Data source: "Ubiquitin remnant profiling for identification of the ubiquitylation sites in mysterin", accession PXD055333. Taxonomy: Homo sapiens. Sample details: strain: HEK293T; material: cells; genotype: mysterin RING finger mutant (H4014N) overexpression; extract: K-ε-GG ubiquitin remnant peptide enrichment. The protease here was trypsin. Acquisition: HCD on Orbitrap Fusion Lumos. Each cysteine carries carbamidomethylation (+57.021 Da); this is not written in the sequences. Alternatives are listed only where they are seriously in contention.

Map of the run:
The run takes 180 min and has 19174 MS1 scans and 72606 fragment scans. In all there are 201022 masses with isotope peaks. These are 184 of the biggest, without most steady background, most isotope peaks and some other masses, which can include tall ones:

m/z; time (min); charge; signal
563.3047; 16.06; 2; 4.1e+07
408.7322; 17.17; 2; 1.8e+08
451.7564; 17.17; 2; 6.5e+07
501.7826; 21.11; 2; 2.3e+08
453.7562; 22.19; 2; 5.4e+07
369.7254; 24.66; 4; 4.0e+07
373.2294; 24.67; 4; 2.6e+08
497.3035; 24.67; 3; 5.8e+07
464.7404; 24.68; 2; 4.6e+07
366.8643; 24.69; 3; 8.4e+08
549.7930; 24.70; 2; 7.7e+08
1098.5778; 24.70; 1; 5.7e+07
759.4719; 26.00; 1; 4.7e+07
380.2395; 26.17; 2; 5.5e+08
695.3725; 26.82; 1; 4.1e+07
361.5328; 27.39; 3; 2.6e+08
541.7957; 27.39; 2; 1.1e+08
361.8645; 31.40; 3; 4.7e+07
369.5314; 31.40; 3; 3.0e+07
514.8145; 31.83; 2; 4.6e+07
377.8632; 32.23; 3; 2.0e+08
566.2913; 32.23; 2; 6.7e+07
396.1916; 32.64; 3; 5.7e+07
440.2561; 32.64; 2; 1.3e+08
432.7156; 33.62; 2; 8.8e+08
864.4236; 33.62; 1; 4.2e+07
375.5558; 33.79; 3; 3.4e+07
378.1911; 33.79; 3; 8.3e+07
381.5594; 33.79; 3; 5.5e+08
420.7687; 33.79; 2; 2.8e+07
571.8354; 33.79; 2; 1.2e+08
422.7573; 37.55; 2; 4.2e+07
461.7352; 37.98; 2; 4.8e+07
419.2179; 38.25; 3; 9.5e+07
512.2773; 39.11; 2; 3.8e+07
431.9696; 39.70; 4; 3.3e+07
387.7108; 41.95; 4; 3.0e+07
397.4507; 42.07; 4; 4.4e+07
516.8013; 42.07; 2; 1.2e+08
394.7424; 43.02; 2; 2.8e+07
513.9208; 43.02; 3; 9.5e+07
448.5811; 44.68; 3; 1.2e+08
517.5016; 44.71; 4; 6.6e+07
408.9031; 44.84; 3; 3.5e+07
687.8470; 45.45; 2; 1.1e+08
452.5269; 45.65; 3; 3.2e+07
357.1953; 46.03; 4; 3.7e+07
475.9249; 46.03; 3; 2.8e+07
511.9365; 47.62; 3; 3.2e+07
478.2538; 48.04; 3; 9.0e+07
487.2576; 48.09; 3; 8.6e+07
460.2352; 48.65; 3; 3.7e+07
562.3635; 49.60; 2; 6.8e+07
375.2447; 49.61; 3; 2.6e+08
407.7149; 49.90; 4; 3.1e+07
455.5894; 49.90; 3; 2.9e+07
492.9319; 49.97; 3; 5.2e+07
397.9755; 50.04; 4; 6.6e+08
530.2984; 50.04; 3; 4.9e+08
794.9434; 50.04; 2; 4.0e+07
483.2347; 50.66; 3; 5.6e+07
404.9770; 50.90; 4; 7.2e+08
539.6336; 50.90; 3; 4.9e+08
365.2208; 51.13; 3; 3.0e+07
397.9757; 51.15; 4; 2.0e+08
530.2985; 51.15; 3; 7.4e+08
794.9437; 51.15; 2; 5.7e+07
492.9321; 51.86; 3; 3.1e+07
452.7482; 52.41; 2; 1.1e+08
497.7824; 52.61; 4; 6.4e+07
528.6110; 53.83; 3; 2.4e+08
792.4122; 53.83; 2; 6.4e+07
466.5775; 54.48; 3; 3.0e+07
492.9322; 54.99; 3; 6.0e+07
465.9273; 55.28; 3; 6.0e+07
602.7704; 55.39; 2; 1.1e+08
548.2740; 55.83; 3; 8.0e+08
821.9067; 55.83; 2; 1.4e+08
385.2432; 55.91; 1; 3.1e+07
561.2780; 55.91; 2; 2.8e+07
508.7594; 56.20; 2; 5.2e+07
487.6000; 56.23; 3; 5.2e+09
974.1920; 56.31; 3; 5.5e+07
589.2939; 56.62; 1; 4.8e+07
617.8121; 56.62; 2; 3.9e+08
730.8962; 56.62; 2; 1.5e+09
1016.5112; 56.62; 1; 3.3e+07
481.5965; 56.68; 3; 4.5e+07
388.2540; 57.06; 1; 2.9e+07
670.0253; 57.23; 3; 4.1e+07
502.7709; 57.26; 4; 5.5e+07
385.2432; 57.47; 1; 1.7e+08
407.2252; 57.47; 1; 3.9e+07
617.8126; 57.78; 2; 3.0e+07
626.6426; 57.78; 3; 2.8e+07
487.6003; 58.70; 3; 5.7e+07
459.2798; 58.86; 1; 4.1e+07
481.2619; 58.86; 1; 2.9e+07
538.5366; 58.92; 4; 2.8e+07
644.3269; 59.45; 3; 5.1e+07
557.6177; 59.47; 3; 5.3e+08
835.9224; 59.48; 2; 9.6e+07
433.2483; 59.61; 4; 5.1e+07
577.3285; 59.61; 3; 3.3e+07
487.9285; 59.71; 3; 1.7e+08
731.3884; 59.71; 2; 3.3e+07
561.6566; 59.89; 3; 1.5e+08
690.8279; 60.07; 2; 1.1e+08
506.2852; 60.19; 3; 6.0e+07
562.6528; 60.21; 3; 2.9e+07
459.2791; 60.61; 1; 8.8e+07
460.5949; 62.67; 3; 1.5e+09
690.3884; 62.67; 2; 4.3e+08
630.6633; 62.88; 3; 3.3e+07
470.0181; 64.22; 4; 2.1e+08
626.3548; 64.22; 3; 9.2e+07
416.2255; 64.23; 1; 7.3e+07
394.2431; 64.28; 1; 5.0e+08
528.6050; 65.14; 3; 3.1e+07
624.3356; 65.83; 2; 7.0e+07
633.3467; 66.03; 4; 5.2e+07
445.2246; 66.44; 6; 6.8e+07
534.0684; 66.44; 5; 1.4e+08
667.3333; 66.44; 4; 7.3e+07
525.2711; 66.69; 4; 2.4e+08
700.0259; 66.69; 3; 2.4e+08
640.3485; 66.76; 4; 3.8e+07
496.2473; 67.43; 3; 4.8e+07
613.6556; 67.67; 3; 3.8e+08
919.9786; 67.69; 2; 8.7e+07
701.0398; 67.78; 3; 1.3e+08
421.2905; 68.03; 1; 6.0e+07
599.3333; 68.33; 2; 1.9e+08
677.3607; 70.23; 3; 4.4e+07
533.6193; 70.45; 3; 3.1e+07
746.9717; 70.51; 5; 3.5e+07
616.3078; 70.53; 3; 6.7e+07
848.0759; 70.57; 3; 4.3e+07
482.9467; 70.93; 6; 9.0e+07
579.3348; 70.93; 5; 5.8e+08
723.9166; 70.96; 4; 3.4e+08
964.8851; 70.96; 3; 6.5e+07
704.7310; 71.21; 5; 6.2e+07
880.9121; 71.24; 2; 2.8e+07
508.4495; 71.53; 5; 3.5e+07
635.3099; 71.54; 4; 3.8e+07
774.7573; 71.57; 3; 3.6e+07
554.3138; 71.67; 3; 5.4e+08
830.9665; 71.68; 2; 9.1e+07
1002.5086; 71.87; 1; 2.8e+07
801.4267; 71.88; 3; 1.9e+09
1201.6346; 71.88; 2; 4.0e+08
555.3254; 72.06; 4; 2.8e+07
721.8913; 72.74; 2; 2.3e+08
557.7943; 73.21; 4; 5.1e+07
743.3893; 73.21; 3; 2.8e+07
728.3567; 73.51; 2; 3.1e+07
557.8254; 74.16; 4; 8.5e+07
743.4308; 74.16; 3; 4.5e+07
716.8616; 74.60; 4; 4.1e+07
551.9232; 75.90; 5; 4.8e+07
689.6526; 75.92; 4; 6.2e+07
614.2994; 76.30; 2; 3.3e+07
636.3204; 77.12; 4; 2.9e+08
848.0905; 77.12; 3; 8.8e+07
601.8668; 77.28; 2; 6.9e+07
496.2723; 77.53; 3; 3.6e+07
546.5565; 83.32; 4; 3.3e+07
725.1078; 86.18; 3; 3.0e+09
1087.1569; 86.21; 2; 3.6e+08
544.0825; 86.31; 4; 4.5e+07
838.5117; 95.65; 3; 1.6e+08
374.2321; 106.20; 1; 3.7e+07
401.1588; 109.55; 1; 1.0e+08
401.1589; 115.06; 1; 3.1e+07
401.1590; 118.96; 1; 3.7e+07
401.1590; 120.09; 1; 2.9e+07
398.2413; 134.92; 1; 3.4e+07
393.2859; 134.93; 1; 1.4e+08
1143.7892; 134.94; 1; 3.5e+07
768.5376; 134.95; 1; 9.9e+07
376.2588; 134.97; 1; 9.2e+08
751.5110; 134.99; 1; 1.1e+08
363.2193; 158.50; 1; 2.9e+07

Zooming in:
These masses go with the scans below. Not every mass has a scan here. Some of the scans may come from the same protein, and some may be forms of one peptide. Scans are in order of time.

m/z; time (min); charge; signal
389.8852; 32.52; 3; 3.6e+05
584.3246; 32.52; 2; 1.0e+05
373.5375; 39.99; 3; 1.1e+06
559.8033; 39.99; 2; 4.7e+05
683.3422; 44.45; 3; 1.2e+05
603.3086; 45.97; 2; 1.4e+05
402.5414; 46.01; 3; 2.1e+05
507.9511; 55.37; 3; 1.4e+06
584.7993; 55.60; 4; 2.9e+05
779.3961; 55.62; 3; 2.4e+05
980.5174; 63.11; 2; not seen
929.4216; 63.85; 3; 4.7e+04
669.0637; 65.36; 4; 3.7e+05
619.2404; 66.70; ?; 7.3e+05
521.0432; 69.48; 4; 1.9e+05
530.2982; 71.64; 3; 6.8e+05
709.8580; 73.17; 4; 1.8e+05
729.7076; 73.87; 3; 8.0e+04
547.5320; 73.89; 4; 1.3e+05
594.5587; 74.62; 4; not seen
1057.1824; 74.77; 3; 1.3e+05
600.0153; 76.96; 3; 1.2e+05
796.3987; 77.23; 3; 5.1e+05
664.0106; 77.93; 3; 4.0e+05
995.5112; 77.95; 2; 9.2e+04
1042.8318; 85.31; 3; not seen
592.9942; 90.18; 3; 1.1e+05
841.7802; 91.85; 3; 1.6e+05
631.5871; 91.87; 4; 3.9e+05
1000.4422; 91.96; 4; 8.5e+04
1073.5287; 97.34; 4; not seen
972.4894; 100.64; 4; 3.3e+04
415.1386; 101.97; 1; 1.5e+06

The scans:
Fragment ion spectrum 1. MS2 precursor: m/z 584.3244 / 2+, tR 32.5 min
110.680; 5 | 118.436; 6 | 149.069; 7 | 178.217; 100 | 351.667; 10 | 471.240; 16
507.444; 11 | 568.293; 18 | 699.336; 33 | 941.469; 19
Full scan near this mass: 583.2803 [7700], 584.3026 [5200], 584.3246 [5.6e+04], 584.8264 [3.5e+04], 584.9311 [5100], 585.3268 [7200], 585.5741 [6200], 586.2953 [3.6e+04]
Best candidate: LLK[GG]MAQGHR - high
Identified fragments:
699.336: y6+
941.469: y7+
568.293: y5+
471.240: y7++

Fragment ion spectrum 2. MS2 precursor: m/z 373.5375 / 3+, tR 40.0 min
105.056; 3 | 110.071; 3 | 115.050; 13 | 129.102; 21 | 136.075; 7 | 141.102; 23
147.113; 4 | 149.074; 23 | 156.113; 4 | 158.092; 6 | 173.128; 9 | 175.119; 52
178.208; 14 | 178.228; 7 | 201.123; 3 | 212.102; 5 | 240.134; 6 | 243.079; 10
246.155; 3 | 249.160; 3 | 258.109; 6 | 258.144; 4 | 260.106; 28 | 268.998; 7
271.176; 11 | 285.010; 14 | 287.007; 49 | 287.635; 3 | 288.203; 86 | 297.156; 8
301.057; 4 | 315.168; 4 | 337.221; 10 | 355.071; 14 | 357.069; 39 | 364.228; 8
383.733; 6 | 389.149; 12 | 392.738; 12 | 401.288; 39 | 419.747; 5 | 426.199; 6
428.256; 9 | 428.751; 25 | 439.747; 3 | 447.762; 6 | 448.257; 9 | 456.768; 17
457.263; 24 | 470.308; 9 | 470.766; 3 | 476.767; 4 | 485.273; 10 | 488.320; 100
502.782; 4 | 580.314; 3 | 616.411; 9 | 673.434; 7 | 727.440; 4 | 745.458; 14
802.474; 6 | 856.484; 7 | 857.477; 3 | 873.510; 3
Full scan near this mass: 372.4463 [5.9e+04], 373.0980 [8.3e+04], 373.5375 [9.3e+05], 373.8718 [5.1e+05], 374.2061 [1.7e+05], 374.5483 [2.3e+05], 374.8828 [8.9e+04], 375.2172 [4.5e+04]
Best candidate: MQEK[GG]SILR - very high
Identified fragments:
488.320: y4+
288.203: y2+
175.119: y1+
401.288: y3+
260.106: b2+
389.149: b3+
271.176: y2-NH3+
243.079: b2-NH3+
485.273: y7-H2O++
173.128: int. SI-CO
470.308: y4-H2O+
158.092: y1-NH3+
258.109: int. QE
201.123: int. SI

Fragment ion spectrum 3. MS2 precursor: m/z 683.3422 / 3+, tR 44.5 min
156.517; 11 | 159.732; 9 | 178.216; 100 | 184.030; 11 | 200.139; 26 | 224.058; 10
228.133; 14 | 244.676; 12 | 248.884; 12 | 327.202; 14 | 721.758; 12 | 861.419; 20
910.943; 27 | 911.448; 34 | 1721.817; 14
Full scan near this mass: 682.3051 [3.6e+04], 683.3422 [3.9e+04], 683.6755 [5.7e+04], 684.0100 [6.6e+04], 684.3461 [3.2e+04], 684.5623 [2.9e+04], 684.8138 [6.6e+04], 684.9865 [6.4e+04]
Best candidate: NLVVK[GG]ENCSPKEEPYK - very low; NLVVKENCSPK[GG]EEPYK - very low; NLVVKENCSPKEEPYK[GG] - very low
Positional isomers that this scan does not fully resolve.
Identified fragments, assuming the first:
911.448: y14++ 13C
910.943: y14++
200.139: a2+
861.419: y13++
228.133: b2+
327.202: b3+
1721.817: y13+

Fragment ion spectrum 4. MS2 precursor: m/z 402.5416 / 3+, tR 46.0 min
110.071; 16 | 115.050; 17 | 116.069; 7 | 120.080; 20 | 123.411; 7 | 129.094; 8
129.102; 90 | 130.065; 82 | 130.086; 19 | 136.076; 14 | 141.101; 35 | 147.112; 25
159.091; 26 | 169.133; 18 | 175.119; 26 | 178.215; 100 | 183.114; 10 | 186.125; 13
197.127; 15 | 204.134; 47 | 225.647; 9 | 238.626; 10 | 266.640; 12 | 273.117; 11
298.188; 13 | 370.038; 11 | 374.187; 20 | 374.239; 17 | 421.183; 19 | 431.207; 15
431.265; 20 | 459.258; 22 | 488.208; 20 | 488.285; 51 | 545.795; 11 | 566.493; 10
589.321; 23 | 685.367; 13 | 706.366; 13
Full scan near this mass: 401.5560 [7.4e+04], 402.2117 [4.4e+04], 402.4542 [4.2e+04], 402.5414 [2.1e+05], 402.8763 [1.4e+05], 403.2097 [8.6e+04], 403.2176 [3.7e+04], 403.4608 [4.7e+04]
Best candidate: K[GG]MGWTGGGLGK - very high
Identified fragments:
129.102: y1-H2O+
488.285: y6+
204.134: y2+
159.091: imm(W)
147.112: y1+
589.321: y7+
431.265: y5+
374.187: b2+
130.086: y1-NH3+
374.239: y4+
431.207: b3+
186.125: y2-H2O+
273.117: int. TGGG

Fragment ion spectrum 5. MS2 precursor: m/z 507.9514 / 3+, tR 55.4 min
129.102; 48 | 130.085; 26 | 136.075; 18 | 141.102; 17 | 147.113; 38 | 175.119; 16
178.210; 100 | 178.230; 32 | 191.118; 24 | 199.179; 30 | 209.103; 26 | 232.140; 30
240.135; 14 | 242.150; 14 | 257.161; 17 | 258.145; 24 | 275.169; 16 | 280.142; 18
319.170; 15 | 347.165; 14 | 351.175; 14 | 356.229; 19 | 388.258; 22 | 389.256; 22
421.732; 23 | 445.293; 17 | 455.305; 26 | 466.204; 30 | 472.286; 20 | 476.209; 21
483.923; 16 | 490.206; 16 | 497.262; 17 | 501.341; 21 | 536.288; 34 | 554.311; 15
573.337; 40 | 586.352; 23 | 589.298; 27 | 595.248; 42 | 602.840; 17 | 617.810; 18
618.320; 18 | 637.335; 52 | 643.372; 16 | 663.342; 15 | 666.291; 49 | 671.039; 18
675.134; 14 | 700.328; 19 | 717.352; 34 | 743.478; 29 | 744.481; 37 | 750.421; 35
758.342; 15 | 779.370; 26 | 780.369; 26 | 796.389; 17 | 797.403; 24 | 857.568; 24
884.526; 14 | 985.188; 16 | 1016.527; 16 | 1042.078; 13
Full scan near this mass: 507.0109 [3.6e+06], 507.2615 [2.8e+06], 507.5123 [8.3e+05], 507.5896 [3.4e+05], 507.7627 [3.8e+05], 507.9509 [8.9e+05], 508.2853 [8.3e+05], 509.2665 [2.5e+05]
Best candidate: HAAADEALK[GG]ILQK - very high
Identified fragments:
666.291: b7+
129.102: y1-H2O+
595.248: b6+
147.113: y1+
466.204: b5+
743.478: y5+
130.085: y1-NH3+
780.369: b8+ 13C
779.370: b8+
209.103: b2+
258.145: y2-NH3+
388.258: y3+
501.341: y4+
280.142: b3+
257.161: y2-H2O+
275.169: y2+
351.175: b4+

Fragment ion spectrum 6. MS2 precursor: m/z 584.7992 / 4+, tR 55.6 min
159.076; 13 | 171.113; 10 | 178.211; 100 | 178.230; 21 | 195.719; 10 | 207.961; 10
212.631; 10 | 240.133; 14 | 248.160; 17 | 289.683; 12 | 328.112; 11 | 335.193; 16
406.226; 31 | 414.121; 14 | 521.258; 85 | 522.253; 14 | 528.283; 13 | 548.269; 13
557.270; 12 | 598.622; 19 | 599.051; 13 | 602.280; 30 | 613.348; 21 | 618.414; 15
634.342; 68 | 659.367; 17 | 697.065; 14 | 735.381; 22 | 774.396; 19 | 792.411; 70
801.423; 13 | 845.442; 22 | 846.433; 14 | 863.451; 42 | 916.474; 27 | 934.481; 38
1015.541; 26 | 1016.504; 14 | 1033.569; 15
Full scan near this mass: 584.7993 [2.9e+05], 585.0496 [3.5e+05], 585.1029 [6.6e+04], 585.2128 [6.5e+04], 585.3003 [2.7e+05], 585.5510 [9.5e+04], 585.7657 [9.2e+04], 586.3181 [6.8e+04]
Best candidate: QKDTEPTNFK[GG]VAAGTLDASTK - high
Identified fragments:
521.258: y5+
792.411: y8+
634.342: y6+
863.451: y9+
934.481: y10+
406.226: y4+
602.280: b5+
916.474: y10-H2O+
1015.541: y11-H2O+
845.442: y9-H2O+
735.381: y7+
774.396: y8-H2O+
248.160: y2+
335.193: y3+
1033.569: y11+
846.433: y9-NH3+
240.133: b2-NH3+
801.423: int. PTNFK[GG]V
159.076: int. GT
171.113: int. VA

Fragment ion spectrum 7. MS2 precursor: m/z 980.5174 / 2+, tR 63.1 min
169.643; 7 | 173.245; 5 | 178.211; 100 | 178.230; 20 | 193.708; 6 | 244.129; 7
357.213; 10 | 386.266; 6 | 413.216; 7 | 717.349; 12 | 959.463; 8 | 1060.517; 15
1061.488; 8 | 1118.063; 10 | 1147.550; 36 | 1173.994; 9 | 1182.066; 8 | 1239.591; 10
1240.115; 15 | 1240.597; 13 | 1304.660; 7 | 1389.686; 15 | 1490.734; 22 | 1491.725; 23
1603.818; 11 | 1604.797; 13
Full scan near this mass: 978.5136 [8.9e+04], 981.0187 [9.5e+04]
Best candidate: AATILTK[GG]STLENQNWR - very high
Identified fragments:
1147.550: y9+
1491.725: y11+ 13C
1490.734: y11+
1389.686: y10+
1060.517: y8+
717.349: y5+
1603.818: y12+
357.213: b4+
959.463: y7+
244.129: b3+

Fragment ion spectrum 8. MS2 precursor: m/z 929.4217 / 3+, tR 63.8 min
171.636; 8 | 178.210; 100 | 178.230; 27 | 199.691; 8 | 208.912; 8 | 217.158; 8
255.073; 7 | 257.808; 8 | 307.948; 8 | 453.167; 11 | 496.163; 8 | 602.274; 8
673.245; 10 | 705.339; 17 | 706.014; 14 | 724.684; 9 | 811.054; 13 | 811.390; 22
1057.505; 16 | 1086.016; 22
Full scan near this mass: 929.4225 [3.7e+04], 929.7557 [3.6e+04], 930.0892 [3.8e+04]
Best candidate: [Gln->pyro-Glu]-QEDPYGPQTK[GG]EVNEQTHFASMPR - low
Identified fragments:
811.390: y20+++ 13C
1086.016: y18++
1057.505: y17++
811.054: y20+++
673.245: b6+

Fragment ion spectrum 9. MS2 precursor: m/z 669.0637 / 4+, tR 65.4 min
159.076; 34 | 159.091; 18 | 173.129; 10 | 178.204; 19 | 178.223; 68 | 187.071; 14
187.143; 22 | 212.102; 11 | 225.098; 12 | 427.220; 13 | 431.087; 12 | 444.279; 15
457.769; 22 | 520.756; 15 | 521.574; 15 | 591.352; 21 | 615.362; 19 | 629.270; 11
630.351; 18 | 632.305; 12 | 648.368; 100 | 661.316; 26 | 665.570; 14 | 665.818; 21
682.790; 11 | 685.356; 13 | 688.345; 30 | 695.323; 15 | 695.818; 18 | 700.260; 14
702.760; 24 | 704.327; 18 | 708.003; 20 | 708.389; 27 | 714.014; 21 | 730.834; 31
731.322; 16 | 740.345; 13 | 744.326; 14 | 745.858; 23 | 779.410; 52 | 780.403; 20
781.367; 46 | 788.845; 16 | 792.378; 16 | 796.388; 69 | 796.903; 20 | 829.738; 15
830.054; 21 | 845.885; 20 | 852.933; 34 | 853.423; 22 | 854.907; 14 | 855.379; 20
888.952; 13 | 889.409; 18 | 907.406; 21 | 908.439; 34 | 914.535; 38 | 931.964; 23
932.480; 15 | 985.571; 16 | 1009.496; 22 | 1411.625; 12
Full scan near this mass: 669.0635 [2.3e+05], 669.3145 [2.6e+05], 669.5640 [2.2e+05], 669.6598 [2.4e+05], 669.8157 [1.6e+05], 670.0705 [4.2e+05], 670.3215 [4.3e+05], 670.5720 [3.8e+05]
Best candidate: DAPSLEEVEGHVADGSATEMGTTK[GG]K - low; DAPSLEEVEGHVADGSATEMGTTKK[GG] - very low
Positional isomers that this scan does not fully resolve.
Identified fragments, assuming the first:
648.368: y5+
779.410: y6+
159.076: a2+
908.439: y7+
661.316: y12-H2O++
853.423: y24+++
1009.496: y8+
591.352: y4+
630.351: y5-H2O+
829.738: y23+++
187.071: b2+
427.220: int. PSLE
632.305: b12++

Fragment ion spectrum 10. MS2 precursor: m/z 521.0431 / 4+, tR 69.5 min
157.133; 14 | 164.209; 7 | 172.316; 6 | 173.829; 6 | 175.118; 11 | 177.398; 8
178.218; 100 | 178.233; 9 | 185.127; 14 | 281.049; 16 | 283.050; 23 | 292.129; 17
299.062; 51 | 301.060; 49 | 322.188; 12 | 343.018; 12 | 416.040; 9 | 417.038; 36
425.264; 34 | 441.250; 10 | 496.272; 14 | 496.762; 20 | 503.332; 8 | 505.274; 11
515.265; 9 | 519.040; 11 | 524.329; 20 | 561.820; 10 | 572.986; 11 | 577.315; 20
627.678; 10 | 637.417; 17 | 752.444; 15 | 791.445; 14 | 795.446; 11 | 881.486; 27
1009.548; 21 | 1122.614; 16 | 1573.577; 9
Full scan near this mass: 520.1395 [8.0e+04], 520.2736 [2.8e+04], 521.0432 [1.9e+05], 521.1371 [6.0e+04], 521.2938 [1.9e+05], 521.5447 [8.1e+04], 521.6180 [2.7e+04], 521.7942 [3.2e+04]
Best candidate: IAYQQK[GG]LLQEDLVHIR - very high
Identified fragments:
425.264: y3+
881.486: y7+
1009.548: y8+
524.329: y4+
496.762: y8-NH3++
637.417: y5+
1122.614: y9+
752.444: y6+
185.127: b2+
157.133: a2+
496.272: y8-H2O++
505.274: y8++
175.118: y1+
561.820: y9++
441.250: y7++

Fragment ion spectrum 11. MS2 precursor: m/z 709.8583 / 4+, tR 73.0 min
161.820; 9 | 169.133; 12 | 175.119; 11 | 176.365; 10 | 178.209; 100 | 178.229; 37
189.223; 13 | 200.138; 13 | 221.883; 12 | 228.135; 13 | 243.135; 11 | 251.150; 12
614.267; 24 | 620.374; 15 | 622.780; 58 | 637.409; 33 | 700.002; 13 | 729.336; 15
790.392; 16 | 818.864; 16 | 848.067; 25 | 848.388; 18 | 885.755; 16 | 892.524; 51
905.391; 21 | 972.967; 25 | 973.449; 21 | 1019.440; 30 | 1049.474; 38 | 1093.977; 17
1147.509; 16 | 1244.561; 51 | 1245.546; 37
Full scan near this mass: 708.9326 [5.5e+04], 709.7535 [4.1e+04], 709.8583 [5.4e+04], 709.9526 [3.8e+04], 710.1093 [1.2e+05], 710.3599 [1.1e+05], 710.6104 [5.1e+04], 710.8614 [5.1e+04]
Best candidate: KAPLNIPGTPVLEDFPQNDDEK[GG]ER - high
Identified fragments:
622.780: y9++
892.524: b9+
1244.561: y9+
637.409: b6+
1019.440: y7+
972.967: y15++
614.267: y9-NH3++
905.391: y6+
1147.509: y8+
620.374: b6-NH3+
200.138: b2+
228.135: int. LN
175.119: y1+
243.135: int. LE

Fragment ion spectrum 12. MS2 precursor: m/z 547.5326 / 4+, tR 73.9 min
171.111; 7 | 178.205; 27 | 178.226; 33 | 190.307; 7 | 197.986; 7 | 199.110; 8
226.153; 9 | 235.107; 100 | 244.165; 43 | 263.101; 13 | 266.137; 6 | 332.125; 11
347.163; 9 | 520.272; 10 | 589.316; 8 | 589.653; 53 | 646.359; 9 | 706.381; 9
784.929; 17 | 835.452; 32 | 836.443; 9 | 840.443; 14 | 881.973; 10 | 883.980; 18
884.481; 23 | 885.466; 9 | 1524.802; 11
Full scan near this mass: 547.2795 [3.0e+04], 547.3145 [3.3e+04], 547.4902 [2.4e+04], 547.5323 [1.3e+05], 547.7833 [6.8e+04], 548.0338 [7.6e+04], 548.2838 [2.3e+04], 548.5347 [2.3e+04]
Best candidate: DFSAPTLEDHFNK[GG]TILPK - high
Identified fragments:
235.107: a2+
589.653: y14+++
244.165: y2+
835.452: y13++
884.481: y14++ 13C
883.980: y14++
784.929: y12++
263.101: b2+
332.125: b3-H2O+
226.153: y2-H2O+
199.110: int. PT

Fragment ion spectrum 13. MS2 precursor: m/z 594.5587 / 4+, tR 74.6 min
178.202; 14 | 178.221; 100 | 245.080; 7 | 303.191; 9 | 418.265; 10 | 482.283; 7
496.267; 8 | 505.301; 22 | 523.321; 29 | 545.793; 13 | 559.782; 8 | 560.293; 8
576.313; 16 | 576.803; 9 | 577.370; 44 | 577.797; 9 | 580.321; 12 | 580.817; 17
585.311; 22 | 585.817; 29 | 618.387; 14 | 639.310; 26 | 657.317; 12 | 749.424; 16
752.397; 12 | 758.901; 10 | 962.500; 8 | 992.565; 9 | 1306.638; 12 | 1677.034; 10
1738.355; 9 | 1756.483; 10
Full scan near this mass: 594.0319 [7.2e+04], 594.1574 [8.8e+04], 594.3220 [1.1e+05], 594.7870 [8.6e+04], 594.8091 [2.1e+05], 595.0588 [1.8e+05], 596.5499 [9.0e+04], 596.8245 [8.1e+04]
Best candidate: EAGKEAALAEVADEK[GG]MLSGLTK - low
Identified fragments:
639.310: b7-H2O+
505.301: y5+
749.424: y7+
618.387: y6+
752.397: b8-H2O+
657.317: b7+
418.265: y4+
758.901: y13-H2O++

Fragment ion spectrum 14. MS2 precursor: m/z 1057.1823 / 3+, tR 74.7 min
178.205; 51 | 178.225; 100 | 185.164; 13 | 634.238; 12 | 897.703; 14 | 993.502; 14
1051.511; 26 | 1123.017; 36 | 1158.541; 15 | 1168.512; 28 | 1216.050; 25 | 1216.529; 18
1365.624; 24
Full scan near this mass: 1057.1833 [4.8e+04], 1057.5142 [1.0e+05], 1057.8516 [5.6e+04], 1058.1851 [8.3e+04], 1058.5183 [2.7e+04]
Best candidate: VLGGLGK[GG]DAPSLEEVEGHVADGSATEMGTTK - low
Identified fragments:
1123.017: y22++
1168.512: y12+
1051.511: prec-NH3+++
1216.050: y24++
1365.624: y26++
1158.541: y23++
185.164: a2+

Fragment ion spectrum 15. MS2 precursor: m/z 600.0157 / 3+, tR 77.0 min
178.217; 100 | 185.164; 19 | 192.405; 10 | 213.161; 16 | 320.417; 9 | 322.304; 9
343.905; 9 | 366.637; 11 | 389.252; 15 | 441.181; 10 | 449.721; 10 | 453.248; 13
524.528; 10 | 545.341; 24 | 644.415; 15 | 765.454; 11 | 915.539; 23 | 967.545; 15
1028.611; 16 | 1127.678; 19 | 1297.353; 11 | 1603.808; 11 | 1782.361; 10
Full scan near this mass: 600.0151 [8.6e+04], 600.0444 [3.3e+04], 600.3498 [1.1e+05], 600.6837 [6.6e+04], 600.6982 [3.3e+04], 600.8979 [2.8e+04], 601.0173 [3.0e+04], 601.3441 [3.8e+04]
Best candidate: VILESEVIAEAVGVK[GG]K - high
Identified fragments:
545.341: y4+
915.539: y8+
1127.678: y10+
185.164: a2+
213.161: b2+
1028.611: y9+
644.415: y5+
389.252: y2+

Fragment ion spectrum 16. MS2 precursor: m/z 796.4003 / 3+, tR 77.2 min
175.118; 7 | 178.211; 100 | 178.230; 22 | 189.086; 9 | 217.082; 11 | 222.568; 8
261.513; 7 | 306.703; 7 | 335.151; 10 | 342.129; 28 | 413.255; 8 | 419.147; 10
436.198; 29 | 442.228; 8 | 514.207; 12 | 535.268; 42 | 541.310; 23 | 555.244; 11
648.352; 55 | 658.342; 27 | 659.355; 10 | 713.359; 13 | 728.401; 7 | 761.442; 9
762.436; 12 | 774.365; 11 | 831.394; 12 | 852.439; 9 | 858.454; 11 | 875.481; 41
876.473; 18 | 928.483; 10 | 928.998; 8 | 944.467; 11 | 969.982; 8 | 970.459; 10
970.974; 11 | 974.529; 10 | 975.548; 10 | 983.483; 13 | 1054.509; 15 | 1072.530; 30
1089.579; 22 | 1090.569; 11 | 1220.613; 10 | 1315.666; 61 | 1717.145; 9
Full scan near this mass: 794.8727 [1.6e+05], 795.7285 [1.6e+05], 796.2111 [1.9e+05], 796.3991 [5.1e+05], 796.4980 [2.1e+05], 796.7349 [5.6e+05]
Best candidate: SEDSIK[GG]GLQPEDVNLLVTCR - very high
Identified fragments:
1315.666: y11+
648.352: y5+
535.268: y4+
875.481: y7+
1072.530: b9+
436.198: y3+
342.129: int. PED
658.342: y11++
541.310: int. K[GG]GLQ
1089.579: y9+
1054.509: b9-H2O+
713.359: y12-H2O++
514.207: b5-H2O+
831.394: b7+
217.082: b2+
774.365: b6+
555.244: int. PEDVN
944.467: b8+
858.454: y7-NH3+
974.529: y8+
419.147: b4+
335.151: y2+
928.483: y15++
189.086: a2+
761.442: y6+
442.228: int. DVNL
175.118: y1+

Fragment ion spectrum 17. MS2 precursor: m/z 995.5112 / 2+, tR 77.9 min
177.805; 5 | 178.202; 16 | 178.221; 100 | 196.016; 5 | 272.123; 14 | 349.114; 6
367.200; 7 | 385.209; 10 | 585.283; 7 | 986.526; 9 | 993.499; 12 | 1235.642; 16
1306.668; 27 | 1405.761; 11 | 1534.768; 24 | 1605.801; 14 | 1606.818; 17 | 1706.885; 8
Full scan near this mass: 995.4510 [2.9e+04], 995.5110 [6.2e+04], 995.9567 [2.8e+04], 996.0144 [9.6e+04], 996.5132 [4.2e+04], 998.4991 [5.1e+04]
Best candidate: EAALAEVADEK[GG]MLSGLTK - high
Identified fragments:
1306.668: y11+
1534.768: y13+
1606.818: y14+ 13C
1235.642: y10+
272.123: b3+
1605.801: y14+
1405.761: y12+
385.209: b4+
986.526: prec-H2O++
585.283: b6+
367.200: b4-H2O+

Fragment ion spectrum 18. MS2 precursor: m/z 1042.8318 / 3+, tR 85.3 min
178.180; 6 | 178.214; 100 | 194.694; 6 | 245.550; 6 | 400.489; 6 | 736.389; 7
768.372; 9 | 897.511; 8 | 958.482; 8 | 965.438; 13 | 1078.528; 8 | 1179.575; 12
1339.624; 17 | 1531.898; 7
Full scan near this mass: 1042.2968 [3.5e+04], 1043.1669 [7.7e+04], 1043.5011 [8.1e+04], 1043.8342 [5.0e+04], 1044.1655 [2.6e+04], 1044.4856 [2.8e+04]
Best candidate: DIK[GG]DLVVYENSSNPVCTLNDTAQFNR - low
Identified fragments:
1339.624: y11+
965.438: y8+
1179.575: y10+
768.372: y13++
897.511: b7+
1078.528: y9+

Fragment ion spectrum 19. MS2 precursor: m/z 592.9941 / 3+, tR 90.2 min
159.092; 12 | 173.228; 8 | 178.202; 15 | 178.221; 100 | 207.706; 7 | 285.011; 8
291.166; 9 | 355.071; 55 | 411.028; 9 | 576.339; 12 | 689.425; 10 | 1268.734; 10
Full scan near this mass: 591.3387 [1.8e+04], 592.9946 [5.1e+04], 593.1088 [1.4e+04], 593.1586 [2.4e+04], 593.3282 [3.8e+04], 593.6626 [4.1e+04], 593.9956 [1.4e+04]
Best candidate: LK[GG]QSMWSLLTALSGK - low
Identified fragments:
159.092: imm(W)
576.339: y6+
689.425: y7+
291.166: y3+

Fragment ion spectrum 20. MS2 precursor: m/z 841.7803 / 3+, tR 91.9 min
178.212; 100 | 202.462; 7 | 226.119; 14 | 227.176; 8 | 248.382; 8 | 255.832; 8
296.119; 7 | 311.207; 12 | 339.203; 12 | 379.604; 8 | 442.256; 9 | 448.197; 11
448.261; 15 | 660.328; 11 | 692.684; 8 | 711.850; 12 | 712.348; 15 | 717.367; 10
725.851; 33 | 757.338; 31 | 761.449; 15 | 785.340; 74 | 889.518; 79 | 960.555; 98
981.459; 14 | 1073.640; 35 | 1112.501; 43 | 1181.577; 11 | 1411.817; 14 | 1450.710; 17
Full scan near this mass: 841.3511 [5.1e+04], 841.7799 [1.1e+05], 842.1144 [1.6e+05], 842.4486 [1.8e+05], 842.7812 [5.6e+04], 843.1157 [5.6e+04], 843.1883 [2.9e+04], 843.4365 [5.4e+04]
Best candidate: FYHSGK[GG]FMPAGLIAGASLLMVAK - high
Identified fragments:
960.555: y10+
889.518: y9+
1112.501: b8+
1073.640: y11+
725.851: b12++
448.261: y4+
981.459: b7+
226.119: int. PAG
339.203: int. PAGL
448.197: b3+
227.176: int. LI

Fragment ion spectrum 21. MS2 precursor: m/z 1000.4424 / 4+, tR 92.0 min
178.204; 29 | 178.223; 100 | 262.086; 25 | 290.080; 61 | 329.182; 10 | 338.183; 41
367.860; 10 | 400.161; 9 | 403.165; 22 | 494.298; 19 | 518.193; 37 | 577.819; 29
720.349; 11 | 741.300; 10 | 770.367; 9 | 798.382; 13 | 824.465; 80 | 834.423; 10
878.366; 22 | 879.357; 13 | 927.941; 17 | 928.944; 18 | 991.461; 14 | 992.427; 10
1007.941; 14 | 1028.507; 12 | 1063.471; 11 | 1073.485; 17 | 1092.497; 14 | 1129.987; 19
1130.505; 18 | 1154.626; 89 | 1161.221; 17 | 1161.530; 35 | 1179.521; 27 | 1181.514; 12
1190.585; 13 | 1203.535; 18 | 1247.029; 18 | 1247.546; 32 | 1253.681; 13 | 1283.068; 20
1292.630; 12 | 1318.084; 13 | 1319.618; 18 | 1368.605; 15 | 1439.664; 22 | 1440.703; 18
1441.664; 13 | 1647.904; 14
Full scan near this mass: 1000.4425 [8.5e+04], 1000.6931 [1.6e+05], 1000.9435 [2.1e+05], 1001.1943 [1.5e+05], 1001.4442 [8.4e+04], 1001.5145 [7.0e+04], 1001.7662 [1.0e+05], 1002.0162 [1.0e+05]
Best candidate: CEIDPMFQK[GG]TAASFDECSTAGVFLSTLHCQDYR - very high
Identified fragments:
290.080: b2+
338.183: y2+
518.193: b4+
1161.530: y9-H2O+
1179.521: y9+
262.086: a2+
878.366: y6+
403.165: b3+
1439.664: y11+
1129.987: y19++
1247.029: y21++
1203.535: y20++
927.941: y16++
1368.605: y24++
991.461: y7+
1007.941: y17++
1092.497: y8+
798.382: y13++
1318.084: y23++
1292.630: y10+
1063.471: y18-H2O++
720.349: y11++
741.300: y5+
329.182: int. TAGV

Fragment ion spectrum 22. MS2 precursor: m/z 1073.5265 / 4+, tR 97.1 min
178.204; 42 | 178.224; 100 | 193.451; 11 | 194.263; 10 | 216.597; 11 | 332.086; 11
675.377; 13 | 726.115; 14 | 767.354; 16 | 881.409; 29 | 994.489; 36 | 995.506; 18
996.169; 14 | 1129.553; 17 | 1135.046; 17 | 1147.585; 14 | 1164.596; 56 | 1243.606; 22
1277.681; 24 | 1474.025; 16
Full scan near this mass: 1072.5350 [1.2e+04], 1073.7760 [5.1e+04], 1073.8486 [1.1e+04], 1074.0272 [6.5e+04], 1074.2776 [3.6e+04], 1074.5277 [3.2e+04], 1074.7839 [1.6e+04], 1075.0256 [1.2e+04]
Best candidate: DASGQPIFNASAK[GG]HWTNFVITENANDAIGILNNSASFNK - low
Identified fragments:
1164.596: y11+
994.489: y9+
881.409: y8+
1277.681: y12+

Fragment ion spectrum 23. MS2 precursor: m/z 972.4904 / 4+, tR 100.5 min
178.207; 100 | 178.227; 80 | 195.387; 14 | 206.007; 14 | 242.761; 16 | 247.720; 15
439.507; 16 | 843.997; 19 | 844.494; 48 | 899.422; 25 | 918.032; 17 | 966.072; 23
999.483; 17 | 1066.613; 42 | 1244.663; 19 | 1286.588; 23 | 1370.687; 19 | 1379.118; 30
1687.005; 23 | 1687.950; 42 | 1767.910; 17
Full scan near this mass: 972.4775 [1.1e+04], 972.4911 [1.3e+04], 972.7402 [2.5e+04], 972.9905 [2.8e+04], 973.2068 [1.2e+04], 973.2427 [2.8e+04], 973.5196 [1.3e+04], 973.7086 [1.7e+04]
Best candidate: HTFGEDLVVCQIGMSSYEFPPALK[GG]PPEDLVVLGK - low
Identified fragments:
1066.613: y10+
899.422: b8+
1286.588: b11+
1687.005: y15+
1244.663: y22++
843.997: y15++

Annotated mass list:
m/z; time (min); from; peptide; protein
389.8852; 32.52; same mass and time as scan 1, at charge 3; LLK[GG]MAQGHR; NCAPH
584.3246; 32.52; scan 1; LLK[GG]MAQGHR; NCAPH
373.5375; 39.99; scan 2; MQEK[GG]SILR; SLC5A3
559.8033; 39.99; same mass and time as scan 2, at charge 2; MQEK[GG]SILR; SLC5A3
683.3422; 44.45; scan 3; NLVVK[GG]ENCSPKEEPYK (only a guess); SLC5A3, if the peptide is right
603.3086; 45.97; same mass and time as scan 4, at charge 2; K[GG]MGWTGGGLGK; NKRF
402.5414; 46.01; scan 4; K[GG]MGWTGGGLGK; NKRF
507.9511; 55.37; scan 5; HAAADEALK[GG]ILQK; NKRF
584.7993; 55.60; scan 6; QKDTEPTNFK[GG]VAAGTLDASTK; NCAPH
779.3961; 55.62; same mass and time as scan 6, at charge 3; QKDTEPTNFK[GG]VAAGTLDASTK; NCAPH
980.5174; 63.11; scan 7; AATILTK[GG]STLENQNWR; NCAPH
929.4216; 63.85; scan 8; [Gln->pyro-Glu]-QEDPYGPQTK[GG]EVNEQTHFASMPR (uncertain); NKRF, if the peptide is right
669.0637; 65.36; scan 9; DAPSLEEVEGHVADGSATEMGTTK[GG]K (site uncertain); NCAPH
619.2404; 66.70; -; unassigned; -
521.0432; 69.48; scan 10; IAYQQK[GG]LLQEDLVHIR; PLEKHA7
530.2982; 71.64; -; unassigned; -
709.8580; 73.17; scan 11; KAPLNIPGTPVLEDFPQNDDEK[GG]ER; NCAPH
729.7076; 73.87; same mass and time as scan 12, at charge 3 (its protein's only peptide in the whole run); DFSAPTLEDHFNK[GG]TILPK; MFAP1 (rests on one peptide)
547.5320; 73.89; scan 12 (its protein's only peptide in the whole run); DFSAPTLEDHFNK[GG]TILPK; MFAP1 (rests on one peptide)
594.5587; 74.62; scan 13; EAGKEAALAEVADEK[GG]MLSGLTK (uncertain); NCAPH, if the peptide is right
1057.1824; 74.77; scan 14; VLGGLGK[GG]DAPSLEEVEGHVADGSATEMGTTK (uncertain); NCAPH, if the peptide is right
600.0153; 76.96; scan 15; VILESEVIAEAVGVK[GG]K; NKRF
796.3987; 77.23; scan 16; SEDSIK[GG]GLQPEDVNLLVTCR; SLC5A3
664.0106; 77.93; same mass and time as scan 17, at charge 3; EAALAEVADEK[GG]MLSGLTK; NCAPH
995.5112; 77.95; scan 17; EAALAEVADEK[GG]MLSGLTK; NCAPH
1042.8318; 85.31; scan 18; DIK[GG]DLVVYENSSNPVCTLNDTAQFNR (uncertain); NKRF, if the peptide is right
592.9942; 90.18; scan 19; LK[GG]QSMWSLLTALSGK (uncertain); NCAPH, if the peptide is right
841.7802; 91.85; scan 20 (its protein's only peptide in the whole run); FYHSGK[GG]FMPAGLIAGASLLMVAK; TMEM14C (rests on one peptide)
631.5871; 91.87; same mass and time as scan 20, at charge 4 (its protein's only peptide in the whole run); FYHSGK[GG]FMPAGLIAGASLLMVAK; TMEM14C (rests on one peptide)
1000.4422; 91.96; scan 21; CEIDPMFQK[GG]TAASFDECSTAGVFLSTLHCQDYR; NCAPH
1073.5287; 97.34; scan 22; DASGQPIFNASAK[GG]HWTNFVITENANDAIGILNNSASFNK (uncertain); NKRF, if the peptide is right
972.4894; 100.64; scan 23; HTFGEDLVVCQIGMSSYEFPPALK[GG]PPEDLVVLGK (uncertain); NKRF, if the peptide is right
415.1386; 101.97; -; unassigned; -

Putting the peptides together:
- Scans 1, 6, 7, 9, 11, 17 and 21: 7 peptides of Condensin complex subunit 2 (NCAPH, Q15003). These scans cover residues 41-64, 143-163, 186-210, 239-271, 489-504, 530-538 and 675-692 of its 741 residues. Scans 13, 14 and 19 may belong here too.
- Scans 2 and 16: 2 peptides of Sodium/myo-inositol cotransporter (SLC5A3, P53794). These scans cover residues 567-574 and 591-610 of its 718 residues. Scan 3 may belong here too.
- Scans 4, 5 and 15: 3 peptides of NF-kappa-B-repressing factor (NKRF, O15226). These scans cover residues 399-411, 482-497 and 561-571 of its 690 residues. Scans 8, 18, 22 and 23 may belong here too.